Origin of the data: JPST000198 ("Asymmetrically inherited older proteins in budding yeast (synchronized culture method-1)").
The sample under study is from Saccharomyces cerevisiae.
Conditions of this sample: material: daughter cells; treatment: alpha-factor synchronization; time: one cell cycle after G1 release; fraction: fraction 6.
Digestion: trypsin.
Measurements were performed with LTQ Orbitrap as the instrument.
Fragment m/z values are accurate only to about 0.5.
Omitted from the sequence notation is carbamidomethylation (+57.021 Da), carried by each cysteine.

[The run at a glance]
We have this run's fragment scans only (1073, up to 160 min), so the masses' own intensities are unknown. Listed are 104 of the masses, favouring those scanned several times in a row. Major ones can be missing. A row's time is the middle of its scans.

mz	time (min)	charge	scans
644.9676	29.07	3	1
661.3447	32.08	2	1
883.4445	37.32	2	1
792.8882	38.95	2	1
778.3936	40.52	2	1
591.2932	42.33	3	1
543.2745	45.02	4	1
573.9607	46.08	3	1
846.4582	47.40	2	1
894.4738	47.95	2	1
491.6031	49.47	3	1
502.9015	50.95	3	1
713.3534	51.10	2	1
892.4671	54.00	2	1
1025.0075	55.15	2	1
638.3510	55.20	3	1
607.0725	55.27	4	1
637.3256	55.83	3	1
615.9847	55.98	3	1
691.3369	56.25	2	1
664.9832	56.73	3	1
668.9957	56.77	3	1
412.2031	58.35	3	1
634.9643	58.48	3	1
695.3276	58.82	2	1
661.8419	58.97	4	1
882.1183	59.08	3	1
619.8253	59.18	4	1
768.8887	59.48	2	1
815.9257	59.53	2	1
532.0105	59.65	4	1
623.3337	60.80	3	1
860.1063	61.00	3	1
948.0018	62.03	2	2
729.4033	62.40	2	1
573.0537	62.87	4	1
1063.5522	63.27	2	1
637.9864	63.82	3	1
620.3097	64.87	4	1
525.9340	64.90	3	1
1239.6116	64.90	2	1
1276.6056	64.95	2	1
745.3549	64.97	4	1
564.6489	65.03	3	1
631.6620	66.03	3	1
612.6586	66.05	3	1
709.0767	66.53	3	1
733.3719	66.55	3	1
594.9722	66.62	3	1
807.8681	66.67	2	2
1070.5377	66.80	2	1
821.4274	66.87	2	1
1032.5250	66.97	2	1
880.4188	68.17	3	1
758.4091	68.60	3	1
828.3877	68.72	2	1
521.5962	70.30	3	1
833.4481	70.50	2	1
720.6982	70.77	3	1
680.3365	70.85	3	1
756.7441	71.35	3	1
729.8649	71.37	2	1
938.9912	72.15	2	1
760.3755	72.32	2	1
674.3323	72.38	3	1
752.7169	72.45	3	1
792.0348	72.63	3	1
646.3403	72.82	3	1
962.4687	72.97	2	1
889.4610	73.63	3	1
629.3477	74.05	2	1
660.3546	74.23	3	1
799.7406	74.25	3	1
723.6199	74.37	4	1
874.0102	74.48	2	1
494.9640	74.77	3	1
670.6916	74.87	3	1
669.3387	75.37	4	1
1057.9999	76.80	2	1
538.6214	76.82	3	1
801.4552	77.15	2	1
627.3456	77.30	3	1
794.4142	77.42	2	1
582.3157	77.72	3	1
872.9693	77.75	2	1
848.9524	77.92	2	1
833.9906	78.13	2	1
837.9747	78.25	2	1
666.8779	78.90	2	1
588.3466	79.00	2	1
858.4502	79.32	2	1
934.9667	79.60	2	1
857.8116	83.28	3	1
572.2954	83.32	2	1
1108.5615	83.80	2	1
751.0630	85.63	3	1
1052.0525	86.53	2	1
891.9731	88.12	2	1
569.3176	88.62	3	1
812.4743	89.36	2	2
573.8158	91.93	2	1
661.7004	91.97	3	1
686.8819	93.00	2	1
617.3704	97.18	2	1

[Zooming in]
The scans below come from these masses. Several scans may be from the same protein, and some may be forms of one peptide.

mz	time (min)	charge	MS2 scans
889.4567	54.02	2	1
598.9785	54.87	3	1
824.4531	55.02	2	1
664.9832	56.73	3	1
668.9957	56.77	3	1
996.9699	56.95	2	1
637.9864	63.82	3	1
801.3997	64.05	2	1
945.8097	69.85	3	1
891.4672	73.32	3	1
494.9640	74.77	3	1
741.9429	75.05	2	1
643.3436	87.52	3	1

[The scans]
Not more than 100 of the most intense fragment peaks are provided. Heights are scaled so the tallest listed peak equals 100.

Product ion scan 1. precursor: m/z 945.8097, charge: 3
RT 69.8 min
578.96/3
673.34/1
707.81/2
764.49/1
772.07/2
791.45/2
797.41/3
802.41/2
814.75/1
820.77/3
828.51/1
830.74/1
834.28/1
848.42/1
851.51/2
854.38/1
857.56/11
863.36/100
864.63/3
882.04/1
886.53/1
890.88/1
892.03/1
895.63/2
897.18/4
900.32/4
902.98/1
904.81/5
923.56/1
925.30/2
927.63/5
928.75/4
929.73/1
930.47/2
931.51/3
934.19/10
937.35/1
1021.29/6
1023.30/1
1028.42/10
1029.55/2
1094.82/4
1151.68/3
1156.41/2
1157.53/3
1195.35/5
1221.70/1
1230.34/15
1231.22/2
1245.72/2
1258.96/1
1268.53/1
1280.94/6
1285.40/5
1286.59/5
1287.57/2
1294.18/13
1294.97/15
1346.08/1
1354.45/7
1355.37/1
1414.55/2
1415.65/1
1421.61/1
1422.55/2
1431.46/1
Top hit: KFTPTSNFGQSIIKEEPEEQEQLR (confident, 99%)
From: EH domain-containing and endocytosis protein 1 (EDE1, P34216)
Fragment ions: 1230.34 -> y21^2 | 1028.42 -> y8 | 1354.45 -> y23^2 | 1280.94 -> y22^2 | 931.51 -> y7 | 1157.53 -> y9 | 864.63 -> y14^2 | 1414.55 -> y11 | 1029.55 -> y8 M+1 | 802.41 -> y6 | 1415.65 -> y11 M+1

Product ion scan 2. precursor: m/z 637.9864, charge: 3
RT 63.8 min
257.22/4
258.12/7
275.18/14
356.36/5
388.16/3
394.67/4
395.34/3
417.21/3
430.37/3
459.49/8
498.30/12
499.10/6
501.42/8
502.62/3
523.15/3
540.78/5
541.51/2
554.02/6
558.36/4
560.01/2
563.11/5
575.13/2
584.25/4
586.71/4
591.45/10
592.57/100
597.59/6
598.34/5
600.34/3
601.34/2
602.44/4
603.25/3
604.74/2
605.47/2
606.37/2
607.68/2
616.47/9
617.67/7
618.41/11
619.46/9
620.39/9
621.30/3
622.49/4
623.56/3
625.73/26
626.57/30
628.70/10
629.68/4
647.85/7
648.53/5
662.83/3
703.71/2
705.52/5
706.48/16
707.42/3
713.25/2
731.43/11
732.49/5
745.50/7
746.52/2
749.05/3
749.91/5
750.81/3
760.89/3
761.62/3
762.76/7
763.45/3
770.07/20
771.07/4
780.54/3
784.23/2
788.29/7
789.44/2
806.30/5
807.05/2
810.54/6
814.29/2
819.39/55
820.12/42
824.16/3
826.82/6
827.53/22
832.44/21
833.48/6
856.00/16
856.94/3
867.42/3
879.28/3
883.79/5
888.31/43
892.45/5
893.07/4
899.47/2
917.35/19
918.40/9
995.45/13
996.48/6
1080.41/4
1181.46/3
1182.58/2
Top hit: HHVEDLGEYSEDLLKK (confident, 99%)
From: Methylenetetrahydrofolate dehydrogenase [NAD(+)] (MTD1, Q02046)
Fragment ions: 592.57 -> y15^3 | 819.39 -> b14^2 or y14^2 | 888.31 -> y15^2 | 832.44 -> y7 | 770.07 -> y13^2 | 917.35 -> b8 | 706.48 -> b12^2 | 275.18 -> y2 or b2 | 995.45 -> y8 | 498.30 -> y8^2 | 731.43 -> b6 | 618.41 -> b5 | 591.45 -> y10^2 | 918.40 -> b8 M+1 | 616.47 -> y5 | 501.42 -> y4 | 745.50 -> y6 | 833.48 -> y7 M+1 | 996.48 -> y8 M+1 | 732.49 -> b6 M+1 | 746.52 -> y6 M+1

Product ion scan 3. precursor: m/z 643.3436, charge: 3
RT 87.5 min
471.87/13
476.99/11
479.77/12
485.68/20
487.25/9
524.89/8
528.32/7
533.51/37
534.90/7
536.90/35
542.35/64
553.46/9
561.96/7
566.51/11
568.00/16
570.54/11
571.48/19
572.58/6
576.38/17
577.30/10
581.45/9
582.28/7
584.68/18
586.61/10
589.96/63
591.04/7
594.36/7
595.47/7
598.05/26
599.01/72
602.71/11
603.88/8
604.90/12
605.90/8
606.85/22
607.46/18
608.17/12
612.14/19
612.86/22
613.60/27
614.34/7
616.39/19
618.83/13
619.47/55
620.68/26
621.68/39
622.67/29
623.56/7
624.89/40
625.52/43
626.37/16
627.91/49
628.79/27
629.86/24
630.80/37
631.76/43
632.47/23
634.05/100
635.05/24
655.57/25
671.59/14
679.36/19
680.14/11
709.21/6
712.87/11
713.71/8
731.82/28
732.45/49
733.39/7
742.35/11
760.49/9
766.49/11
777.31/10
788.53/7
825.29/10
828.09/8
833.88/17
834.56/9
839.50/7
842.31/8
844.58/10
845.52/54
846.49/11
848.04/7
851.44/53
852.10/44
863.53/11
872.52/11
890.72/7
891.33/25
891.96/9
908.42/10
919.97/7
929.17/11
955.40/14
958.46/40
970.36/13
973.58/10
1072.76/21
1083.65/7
Top hit: KCQTQNPLILIDEIDK (confident, 99%)
From: Lon protease homolog, mitochondrial (PIM1, P36775)
Fragment ions: 599.01 -> b10^2 | 542.35 -> b9^2 | 619.47 -> y5 | 845.52 -> y7 | 732.45 -> y6 | 958.46 -> y8 | 655.57 -> b11^2 | 479.77 -> y8^2 | 846.49 -> y7 M+1 | 760.49 -> b6 | 839.50 -> b7-H2O | 1083.65 -> b9 | 733.39 -> y6 M+1

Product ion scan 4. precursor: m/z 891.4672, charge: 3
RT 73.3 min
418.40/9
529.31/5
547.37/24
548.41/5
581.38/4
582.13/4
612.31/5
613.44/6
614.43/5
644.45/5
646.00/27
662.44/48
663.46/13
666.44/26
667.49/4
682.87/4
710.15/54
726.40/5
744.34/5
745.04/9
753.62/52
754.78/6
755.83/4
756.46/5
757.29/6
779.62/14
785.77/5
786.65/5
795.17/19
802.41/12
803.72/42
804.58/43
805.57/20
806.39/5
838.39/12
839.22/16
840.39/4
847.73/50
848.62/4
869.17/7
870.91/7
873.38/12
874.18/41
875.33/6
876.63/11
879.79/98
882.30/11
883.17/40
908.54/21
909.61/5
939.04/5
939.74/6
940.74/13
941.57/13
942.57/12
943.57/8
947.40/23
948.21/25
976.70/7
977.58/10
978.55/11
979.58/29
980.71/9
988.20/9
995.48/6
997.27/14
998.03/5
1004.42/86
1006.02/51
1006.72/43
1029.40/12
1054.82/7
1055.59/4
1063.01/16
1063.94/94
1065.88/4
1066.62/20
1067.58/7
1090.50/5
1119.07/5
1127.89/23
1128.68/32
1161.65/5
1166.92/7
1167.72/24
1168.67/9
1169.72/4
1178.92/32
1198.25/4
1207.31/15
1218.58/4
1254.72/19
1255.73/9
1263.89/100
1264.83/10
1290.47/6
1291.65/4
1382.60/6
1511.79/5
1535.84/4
Top hit: R[+6.0201]ANSNEDGESVSSIQESPK[+4.0251]ISAQPK[+4.0251] (tentative, 45%)
From: EH domain-containing and endocytosis protein 1 (EDE1, P34216), if the peptide is right
Fragment ions: 847.73 -> y16^2 | 803.72 -> y15^2 | 979.58 -> b9 | 947.40 -> b18^2 | 1066.62 -> b10 | 795.17 -> y15-H2O^2 | 1063.01 -> y20^2 | 779.62 -> y7 | 940.74 -> y18^2 | 876.63 -> y8 | 980.71 -> b9 M+1 | 1067.58 -> b10 M+1

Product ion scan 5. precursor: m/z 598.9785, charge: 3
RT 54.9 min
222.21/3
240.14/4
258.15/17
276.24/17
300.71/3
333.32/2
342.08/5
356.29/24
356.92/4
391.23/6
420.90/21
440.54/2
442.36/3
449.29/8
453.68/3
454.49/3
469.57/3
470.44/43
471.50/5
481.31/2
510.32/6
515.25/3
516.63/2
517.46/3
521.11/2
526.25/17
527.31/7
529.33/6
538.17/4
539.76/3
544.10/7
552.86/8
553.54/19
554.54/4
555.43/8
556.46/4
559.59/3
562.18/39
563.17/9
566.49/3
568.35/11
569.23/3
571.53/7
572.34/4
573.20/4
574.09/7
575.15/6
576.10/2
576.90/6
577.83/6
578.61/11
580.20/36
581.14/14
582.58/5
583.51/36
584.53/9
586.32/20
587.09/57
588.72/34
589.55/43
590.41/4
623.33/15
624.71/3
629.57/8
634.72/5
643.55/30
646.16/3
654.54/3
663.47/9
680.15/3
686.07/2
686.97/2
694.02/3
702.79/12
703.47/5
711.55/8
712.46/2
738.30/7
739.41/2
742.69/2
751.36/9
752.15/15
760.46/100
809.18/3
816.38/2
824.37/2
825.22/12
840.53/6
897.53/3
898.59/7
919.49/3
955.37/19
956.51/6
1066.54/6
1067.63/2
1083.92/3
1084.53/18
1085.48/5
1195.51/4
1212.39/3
Top hit: R[+6.0201]LGHIQEGCDILDEK[+6.0201] (confident, 99%)
From: IML2-like protein YKR018C (YKR018C, P36114) (or a close relative)
Fragment ions: 760.46 -> y13^2 | 587.09 -> b10^2 | 470.44 -> b4 | 583.51 -> b5 | 643.55 -> b11^2 | 356.29 -> b6^2 | 420.90 -> b7^2 | 955.37 -> y8 | 1084.53 -> y9 | 258.15 -> b2-H2O | 276.24 -> b2 | 623.33 -> y5 | 663.47 -> y11^2 | 584.53 -> b5 M+1 | 751.36 -> y13-H2O^2 | 449.29 -> b8^2 | 711.55 -> b6 | 738.30 -> y6 | 898.59 -> y7 | 510.32 -> y4 | 840.53 -> b7 | 956.51 -> y8 M+1 | 471.50 -> b4 M+1 | 1085.48 -> y9 M+1 | 897.53 -> b8 | 739.41 -> y6 M+1 | 333.32 -> b3 | 712.46 -> b6 M+1

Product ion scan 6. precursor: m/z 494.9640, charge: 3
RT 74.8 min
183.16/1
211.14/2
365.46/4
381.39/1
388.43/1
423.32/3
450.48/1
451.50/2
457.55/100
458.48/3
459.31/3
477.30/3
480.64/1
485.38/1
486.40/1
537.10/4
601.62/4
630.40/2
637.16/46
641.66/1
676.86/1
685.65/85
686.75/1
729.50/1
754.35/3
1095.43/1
Top hit: LPAEITEVELLKK (confident, 99%)
From: C-1-tetrahydrofolate synthase, mitochondrial (MIS1, P09440)
Fragment ions: 457.55 -> y12^3 | 685.65 -> y12^2 | 637.16 -> y11^2 | 365.46 -> y6^2 | 601.62 -> y10^2 | 537.10 -> y9^2 | 754.35 -> b7 | 630.40 -> y5 | 211.14 -> b2 | 729.50 -> y6

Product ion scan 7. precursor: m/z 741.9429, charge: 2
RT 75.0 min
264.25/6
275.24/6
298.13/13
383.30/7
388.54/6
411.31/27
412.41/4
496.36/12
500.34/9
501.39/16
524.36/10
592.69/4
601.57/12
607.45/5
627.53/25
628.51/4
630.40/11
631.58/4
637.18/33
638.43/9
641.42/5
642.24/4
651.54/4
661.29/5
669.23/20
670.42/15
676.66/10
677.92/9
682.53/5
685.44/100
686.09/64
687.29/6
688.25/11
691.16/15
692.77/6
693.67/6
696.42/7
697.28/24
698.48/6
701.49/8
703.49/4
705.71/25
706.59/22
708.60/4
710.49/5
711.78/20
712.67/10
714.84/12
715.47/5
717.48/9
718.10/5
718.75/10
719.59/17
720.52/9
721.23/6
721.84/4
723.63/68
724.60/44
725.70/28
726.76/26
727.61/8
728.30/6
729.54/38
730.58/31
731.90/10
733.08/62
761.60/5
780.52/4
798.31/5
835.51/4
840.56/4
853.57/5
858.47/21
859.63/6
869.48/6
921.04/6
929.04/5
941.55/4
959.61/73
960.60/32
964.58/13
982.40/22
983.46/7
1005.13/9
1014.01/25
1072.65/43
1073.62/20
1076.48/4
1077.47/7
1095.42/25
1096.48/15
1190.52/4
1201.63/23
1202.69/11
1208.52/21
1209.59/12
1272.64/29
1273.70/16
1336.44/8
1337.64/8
Same neutral mass as scan 6, in a different charge state and at about the same time. Recurring here: that scan's y5, y6, y10^2, y11^2 and y12^2.
Top hit: LPAEITEVELLKK (confident, 99%)
From: C-1-tetrahydrofolate synthase, mitochondrial (MIS1, P09440)
Fragment ions: 685.44 -> y12^2 | 959.61 -> y8 | 733.08 -> precursor-H2O^2 | 1072.65 -> y9 | 729.54 -> y6 | 637.18 -> y11^2 | 960.60 -> y8 M+1 | 1272.64 -> y11 | 411.31 -> b4 | 1095.42 -> b10 | 1201.63 -> y10 | 982.40 -> b9 | 858.47 -> y7 | 1208.52 -> b11 | 1073.62 -> y9 M+1 | 1273.70 -> y11 M+1 | 501.39 -> y4 | 1096.48 -> b10 M+1 | 964.58 -> b9-H2O | 601.57 -> y10^2 | 496.36 -> a5 | 1209.59 -> b11 M+1 | 1202.69 -> y10 M+1 | 630.40 -> y5 | 524.36 -> b5 | 1077.47 -> b10-H2O | 383.30 -> a4 | 983.46 -> b9 M+1 | 275.24 -> y2 | 859.63 -> y7 M+1 | 264.25 -> b3-H2O | 853.57 -> b8 | 941.55 -> y8-H2O | 631.58 -> y5 M+1 | 840.56 -> y7-H2O | 412.41 -> b4 M+1 | 1190.52 -> b11-H2O | 835.51 -> b8-H2O

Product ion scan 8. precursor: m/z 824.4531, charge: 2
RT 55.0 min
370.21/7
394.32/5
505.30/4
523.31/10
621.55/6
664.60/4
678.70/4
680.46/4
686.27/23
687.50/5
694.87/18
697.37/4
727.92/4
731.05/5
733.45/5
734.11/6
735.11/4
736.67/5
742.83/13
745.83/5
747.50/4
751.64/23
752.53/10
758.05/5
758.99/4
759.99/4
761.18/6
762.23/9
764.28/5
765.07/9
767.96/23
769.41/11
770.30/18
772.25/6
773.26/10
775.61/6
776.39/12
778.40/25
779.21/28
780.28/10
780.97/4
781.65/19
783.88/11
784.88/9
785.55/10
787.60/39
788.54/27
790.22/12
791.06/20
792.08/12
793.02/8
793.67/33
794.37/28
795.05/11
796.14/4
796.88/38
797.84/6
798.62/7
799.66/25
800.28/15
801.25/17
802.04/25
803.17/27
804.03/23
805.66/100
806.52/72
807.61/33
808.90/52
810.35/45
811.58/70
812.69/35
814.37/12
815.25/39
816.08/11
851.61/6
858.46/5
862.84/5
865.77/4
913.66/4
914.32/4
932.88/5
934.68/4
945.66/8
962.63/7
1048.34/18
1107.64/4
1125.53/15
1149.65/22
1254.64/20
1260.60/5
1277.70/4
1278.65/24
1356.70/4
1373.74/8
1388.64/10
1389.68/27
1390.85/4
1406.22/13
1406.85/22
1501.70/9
Top hit: IK[+6.0201]QETNELYELQK[+6.0201] (doubtful, 30%)
From: Ubiquitin-activating enzyme E1-like (UBA2, P52488), if the peptide is right
Fragment ions: 815.25 -> precursor-H2O^2 | 799.66 -> y6 | 686.27 -> y5 | 767.96 -> y12^2 | 1254.64 -> b10 | 1125.53 -> b9 | 523.31 -> y4 | 962.63 -> b8 | 394.32 -> y3 | 1107.64 -> b9-H2O

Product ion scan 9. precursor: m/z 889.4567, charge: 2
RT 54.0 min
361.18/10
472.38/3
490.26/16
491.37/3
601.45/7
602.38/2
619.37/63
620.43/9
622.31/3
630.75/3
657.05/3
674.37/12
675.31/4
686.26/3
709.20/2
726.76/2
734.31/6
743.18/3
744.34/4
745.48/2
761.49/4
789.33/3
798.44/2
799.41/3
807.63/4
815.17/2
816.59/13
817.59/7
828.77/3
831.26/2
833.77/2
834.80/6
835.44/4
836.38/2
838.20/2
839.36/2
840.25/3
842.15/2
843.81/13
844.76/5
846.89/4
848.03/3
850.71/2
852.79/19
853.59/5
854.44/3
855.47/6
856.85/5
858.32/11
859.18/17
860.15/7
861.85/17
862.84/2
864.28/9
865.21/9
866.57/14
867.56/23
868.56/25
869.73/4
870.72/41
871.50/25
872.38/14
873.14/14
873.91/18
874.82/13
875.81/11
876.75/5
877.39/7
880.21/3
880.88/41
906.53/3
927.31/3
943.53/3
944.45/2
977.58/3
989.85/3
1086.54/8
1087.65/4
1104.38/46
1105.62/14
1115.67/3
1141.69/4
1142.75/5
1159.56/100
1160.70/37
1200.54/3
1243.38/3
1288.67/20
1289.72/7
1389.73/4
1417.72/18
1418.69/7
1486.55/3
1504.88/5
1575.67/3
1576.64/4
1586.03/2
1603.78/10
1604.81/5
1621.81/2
Top hit: YILQRPTATDEESVR (confident, 99%)
From: Cop9 signalosome complex subunit 12 (CSN12, P47130)
Fragment ions: 1159.56 -> b10 | 619.37 -> y5 | 1104.38 -> y10 | 880.88 -> precursor-H2O^2 | 1160.70 -> b10 M+1 | 1288.67 -> b11 | 1417.72 -> b12 | 490.26 -> y4 | 674.37 -> b5 | 361.18 -> y3 | 1603.78 -> b14 | 620.43 -> y5 M+1 | 1086.54 -> y10-H2O | 1289.72 -> b11 M+1 | 1418.69 -> b12 M+1 | 734.31 -> y6 | 855.47 -> b7-NH3 | 1604.81 -> b14 M+1 | 675.31 -> b5 M+1 | 835.44 -> y7 | 1087.65 -> y10-H2O M+1 | 1389.73 -> a12 | 943.53 -> b8 | 906.53 -> y8 | 491.37 -> y4 M+1 | 944.45 -> b8 M+1 | 836.38 -> y7 M+1

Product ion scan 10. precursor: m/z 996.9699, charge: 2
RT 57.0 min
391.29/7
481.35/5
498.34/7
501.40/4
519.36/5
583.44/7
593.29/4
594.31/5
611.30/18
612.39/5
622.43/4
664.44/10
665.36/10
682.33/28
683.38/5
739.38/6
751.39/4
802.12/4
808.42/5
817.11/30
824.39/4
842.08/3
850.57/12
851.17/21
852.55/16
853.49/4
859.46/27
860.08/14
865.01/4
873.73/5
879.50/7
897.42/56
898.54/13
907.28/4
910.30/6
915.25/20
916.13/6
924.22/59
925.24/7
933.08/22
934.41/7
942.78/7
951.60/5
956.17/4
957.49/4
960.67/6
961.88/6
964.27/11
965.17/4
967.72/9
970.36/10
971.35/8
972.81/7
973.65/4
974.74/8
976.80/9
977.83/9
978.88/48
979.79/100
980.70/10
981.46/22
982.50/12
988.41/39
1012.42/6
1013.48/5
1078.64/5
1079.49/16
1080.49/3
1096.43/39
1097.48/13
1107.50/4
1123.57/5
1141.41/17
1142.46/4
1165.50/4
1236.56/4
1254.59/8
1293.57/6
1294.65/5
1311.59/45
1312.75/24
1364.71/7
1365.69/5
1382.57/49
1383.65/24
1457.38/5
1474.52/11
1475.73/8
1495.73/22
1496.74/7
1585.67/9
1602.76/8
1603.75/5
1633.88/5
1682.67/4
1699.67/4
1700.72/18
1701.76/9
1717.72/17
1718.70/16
Top hit: CSIHLAGLEDSQYKDEK (confident, 99%)
From: Protein arginine N-methyltransferase 1 (HMT1, P38074)
Fragment ions: 924.22 -> b16^2 | 897.42 -> y7 | 1382.57 -> y12 | 1311.59 -> y11 | 1096.43 -> b10 | 988.41 -> precursor-H2O^2 | 817.11 -> y14^2 | 682.33 -> y5 or b6 | 859.46 -> b15^2 | 1383.65 -> y12 M+1 | 1312.75 -> y11 M+1 | 1495.73 -> y13 | 981.46 -> b9 | 611.30 -> b5 | 1700.72 -> b15-NH3 | 1717.72 -> b15 | 1141.41 -> y9 | 1718.70 -> b15 M+1 | 852.55 -> b8 | 1097.48 -> b10 M+1 | 898.54 -> y7 M+1 | 982.50 -> b9 M+1 | 1474.52 -> b13 | 664.44 -> b6-H2O or y5-H2O | 1701.76 -> b15-NH3 M+1 | 1585.67 -> b14-NH3 | 1602.76 -> b14 | 1254.59 -> y10 | 879.50 -> y7-H2O | 1496.74 -> y13 M+1 | 1364.71 -> y12-H2O | 391.29 -> y3 | 1012.42 -> y8 | 739.38 -> b7 | 1123.57 -> y9-H2O | 612.39 -> b5 M+1 | 519.36 -> y4 | 1013.48 -> y8 M+1 | 1603.75 -> b14 M+1 | 1699.67 -> b15-H2O | 1142.46 -> y9 M+1 | 593.29 -> b5-H2O | 853.49 -> b8 M+1 | 1165.50 -> b11-H2O | 1236.56 -> y10-H2O | 824.39 -> a8

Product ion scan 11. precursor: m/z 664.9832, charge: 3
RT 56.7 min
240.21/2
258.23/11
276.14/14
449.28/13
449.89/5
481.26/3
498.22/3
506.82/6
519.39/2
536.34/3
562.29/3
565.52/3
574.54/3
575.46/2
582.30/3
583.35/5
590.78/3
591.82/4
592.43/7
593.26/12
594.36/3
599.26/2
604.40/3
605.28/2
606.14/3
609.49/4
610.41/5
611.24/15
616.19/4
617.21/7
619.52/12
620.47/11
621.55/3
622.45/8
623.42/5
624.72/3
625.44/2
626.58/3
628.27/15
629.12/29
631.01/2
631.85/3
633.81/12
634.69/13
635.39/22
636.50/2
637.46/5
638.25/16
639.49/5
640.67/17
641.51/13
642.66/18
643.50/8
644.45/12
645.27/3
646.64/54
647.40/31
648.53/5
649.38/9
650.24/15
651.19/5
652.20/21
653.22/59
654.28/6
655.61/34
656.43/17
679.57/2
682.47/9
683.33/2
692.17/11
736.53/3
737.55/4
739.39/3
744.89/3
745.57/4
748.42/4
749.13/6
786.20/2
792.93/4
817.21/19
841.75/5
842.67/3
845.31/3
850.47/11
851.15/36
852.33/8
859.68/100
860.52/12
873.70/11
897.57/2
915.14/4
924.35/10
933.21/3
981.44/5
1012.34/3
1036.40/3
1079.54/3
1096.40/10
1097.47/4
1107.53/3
Same neutral mass as scan 10, in a different charge state and at about the same time. The peaks in common include that scan's b9, b10, b15^2, b16^2, y4, y7, y8 and y14^2.
Top hit: CSIHLAGLEDSQYKDEK (confident, 99%)
From: Protein arginine N-methyltransferase 1 (HMT1, P38074)
Fragment ions: 859.68 -> b15^2 | 817.21 -> y14^2 | 611.24 -> b5 | 628.27 -> y10^2 | 276.14 -> y2 | 449.28 -> y7^2 | 593.26 -> b5-H2O | 258.23 -> y2-H2O | 873.70 -> y15^2 | 850.47 -> b15-H2O^2 | 692.17 -> y12^2 | 924.35 -> b16^2 | 1096.40 -> b10 | 682.47 -> y5 or b6 | 981.44 -> b9 | 1097.47 -> b10 M+1 | 1012.34 -> y8 | 498.22 -> b4 | 594.36 -> b5-H2O M+1 | 739.39 -> b7 | 897.57 -> y7 | 519.39 -> y4

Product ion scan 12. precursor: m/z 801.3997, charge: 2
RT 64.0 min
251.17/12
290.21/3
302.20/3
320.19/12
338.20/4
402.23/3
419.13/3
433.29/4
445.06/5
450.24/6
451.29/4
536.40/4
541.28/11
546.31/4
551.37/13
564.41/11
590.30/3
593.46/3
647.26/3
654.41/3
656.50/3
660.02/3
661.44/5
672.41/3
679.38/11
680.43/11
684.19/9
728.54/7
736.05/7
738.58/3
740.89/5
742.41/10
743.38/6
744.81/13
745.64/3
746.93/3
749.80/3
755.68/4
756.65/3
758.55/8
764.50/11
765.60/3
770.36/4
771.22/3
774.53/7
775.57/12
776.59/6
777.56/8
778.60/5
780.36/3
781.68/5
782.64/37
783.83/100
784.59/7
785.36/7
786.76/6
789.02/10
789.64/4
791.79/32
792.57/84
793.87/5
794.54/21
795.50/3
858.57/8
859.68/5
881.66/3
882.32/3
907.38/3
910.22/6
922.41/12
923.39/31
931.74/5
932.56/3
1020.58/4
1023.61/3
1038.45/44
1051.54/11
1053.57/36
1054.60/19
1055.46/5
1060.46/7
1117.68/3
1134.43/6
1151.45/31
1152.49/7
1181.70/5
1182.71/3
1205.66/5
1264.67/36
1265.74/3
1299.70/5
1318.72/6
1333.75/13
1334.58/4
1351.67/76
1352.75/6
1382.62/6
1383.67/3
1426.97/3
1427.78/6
Top hit: LHSLLDNEETFQR (confident, 99%)
From: Presequence protease, mitochondrial (CYM1, P32898)
Fragment ions: 792.57 -> precursor-H2O^2 | 1351.67 -> y11 | 1038.45 -> y8 | 1264.67 -> y10 | 1151.45 -> y9 | 923.39 -> y7 | 744.81 -> y12^2 | 551.37 -> y4 | 1333.75 -> y11-H2O | 320.19 -> b3-H2O | 775.57 -> b7-H2O | 922.41 -> b8 | 251.17 -> b2 | 564.41 -> b5 | 680.43 -> y5 | 679.38 -> b6 | 1051.54 -> b9 | 1427.78 -> b12 | 1352.75 -> y11 M+1 | 450.24 -> y3 | 776.59 -> b7-H2O M+1 | 661.44 -> b6-H2O | 1299.70 -> b11 | 451.29 -> b4 | 546.31 -> b5-H2O | 536.40 -> a5 | 338.20 -> b3 | 1265.74 -> y10 M+1

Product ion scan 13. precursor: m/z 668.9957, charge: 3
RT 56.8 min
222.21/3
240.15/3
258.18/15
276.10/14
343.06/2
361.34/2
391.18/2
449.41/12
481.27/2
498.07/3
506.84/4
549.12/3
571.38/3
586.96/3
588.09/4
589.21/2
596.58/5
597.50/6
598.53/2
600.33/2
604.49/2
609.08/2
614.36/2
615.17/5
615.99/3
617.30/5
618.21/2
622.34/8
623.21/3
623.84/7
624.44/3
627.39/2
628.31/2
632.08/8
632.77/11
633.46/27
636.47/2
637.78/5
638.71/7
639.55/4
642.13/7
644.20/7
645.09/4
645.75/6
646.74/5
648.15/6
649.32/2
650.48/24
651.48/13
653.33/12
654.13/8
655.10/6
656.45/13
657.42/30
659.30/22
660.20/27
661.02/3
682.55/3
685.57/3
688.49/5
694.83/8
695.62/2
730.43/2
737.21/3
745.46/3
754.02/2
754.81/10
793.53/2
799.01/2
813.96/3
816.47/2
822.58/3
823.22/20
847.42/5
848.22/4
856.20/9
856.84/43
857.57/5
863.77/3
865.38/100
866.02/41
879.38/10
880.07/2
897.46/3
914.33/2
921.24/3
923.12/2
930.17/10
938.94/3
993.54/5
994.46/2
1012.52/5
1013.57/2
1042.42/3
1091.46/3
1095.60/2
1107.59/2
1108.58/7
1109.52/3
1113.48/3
Top hit: no confident match

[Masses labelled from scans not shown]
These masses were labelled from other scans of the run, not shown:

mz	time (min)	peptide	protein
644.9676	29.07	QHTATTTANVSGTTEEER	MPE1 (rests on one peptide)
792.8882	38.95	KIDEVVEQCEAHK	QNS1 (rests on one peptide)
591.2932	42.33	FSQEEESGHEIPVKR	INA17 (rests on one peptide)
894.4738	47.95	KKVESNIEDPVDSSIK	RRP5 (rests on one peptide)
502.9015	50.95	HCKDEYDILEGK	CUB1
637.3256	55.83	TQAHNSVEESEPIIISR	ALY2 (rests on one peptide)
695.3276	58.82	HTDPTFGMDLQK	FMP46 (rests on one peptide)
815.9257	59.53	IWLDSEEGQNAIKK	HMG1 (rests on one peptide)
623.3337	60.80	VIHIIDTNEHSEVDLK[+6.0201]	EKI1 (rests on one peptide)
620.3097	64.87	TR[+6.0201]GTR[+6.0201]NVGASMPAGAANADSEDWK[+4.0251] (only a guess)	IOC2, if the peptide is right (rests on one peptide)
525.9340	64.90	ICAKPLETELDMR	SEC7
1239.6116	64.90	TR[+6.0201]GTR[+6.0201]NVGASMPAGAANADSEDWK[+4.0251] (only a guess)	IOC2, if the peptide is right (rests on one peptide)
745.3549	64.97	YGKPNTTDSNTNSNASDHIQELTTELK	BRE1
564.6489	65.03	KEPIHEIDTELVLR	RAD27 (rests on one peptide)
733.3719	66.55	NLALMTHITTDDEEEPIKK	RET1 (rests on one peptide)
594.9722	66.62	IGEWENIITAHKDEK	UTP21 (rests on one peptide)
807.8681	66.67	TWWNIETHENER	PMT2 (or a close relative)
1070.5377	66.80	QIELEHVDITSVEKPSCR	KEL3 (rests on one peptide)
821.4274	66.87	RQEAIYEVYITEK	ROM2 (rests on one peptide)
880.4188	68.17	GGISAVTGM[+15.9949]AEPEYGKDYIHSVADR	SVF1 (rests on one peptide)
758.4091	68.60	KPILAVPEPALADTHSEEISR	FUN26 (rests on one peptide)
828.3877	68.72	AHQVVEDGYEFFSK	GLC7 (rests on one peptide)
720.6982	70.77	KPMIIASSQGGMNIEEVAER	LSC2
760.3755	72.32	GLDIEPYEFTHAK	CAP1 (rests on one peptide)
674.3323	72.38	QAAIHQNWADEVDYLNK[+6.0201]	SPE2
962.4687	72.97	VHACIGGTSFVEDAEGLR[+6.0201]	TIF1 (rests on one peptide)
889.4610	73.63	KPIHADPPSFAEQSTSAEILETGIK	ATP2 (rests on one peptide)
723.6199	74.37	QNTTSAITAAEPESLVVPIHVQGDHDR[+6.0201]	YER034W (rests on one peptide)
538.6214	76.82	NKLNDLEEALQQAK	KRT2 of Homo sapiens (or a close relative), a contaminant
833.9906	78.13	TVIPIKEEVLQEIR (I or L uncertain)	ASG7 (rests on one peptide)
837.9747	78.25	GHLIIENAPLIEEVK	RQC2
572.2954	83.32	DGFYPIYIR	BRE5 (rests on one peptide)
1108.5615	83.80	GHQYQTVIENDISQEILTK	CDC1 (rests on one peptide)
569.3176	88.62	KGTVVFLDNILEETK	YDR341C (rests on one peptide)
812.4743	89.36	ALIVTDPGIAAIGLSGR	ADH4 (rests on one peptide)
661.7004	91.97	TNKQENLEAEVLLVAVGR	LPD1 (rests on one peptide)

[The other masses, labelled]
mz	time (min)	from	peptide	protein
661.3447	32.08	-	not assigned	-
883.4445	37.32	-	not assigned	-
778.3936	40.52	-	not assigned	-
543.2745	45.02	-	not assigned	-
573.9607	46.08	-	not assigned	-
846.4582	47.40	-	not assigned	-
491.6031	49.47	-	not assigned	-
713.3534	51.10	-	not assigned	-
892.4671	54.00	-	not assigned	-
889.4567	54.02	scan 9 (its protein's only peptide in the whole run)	YILQRPTATDEESVR	CSN12 (rests on one peptide)
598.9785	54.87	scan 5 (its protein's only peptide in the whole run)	R[+6.0201]LGHIQEGCDILDEK[+6.0201]	YKR018C (or a close relative) (rests on one peptide)
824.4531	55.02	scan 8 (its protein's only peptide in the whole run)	IK[+6.0201]QETNELYELQK[+6.0201] (only a guess)	UBA2, if the peptide is right (rests on one peptide)
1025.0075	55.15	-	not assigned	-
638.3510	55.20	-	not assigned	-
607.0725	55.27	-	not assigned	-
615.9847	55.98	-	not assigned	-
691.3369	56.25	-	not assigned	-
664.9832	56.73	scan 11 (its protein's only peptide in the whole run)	CSIHLAGLEDSQYKDEK	HMT1 (rests on one peptide)
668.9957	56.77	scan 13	not assigned	-
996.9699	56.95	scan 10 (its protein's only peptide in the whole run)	CSIHLAGLEDSQYKDEK	HMT1 (rests on one peptide)
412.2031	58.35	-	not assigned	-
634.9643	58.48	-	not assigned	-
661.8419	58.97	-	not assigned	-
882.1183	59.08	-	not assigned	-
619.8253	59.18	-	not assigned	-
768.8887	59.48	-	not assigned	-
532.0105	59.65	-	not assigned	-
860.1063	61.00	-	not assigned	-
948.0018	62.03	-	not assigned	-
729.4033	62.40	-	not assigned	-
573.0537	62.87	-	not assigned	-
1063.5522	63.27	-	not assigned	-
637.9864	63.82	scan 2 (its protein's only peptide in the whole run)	HHVEDLGEYSEDLLKK	MTD1 (rests on one peptide)
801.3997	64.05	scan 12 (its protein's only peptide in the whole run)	LHSLLDNEETFQR	CYM1 (rests on one peptide)
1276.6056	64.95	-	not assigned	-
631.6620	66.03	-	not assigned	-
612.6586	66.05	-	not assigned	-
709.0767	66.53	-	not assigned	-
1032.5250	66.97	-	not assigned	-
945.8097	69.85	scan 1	KFTPTSNFGQSIIKEEPEEQEQLR	EDE1
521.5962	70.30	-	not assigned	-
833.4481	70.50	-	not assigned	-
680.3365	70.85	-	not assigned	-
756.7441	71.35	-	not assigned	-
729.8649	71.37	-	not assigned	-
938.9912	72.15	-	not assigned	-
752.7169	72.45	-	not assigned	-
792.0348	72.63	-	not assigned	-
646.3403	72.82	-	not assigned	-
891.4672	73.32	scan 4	R[+6.0201]ANSNEDGESVSSIQESPK[+4.0251]ISAQPK[+4.0251] (only a guess)	EDE1, if the peptide is right
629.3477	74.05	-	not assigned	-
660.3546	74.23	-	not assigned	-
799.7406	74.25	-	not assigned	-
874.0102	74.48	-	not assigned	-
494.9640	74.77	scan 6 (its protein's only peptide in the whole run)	LPAEITEVELLKK	MIS1 (rests on one peptide)
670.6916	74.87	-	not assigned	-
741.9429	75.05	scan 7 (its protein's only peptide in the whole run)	LPAEITEVELLKK	MIS1 (rests on one peptide)
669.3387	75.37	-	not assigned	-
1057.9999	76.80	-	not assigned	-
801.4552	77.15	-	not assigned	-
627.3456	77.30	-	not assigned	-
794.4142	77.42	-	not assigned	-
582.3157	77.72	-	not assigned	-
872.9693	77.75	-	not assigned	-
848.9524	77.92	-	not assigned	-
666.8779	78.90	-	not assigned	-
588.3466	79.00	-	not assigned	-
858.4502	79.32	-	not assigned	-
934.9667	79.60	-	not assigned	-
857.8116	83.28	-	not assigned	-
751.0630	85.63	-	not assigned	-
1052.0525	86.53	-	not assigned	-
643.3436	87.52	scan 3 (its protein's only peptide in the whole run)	KCQTQNPLILIDEIDK	PIM1 (rests on one peptide)
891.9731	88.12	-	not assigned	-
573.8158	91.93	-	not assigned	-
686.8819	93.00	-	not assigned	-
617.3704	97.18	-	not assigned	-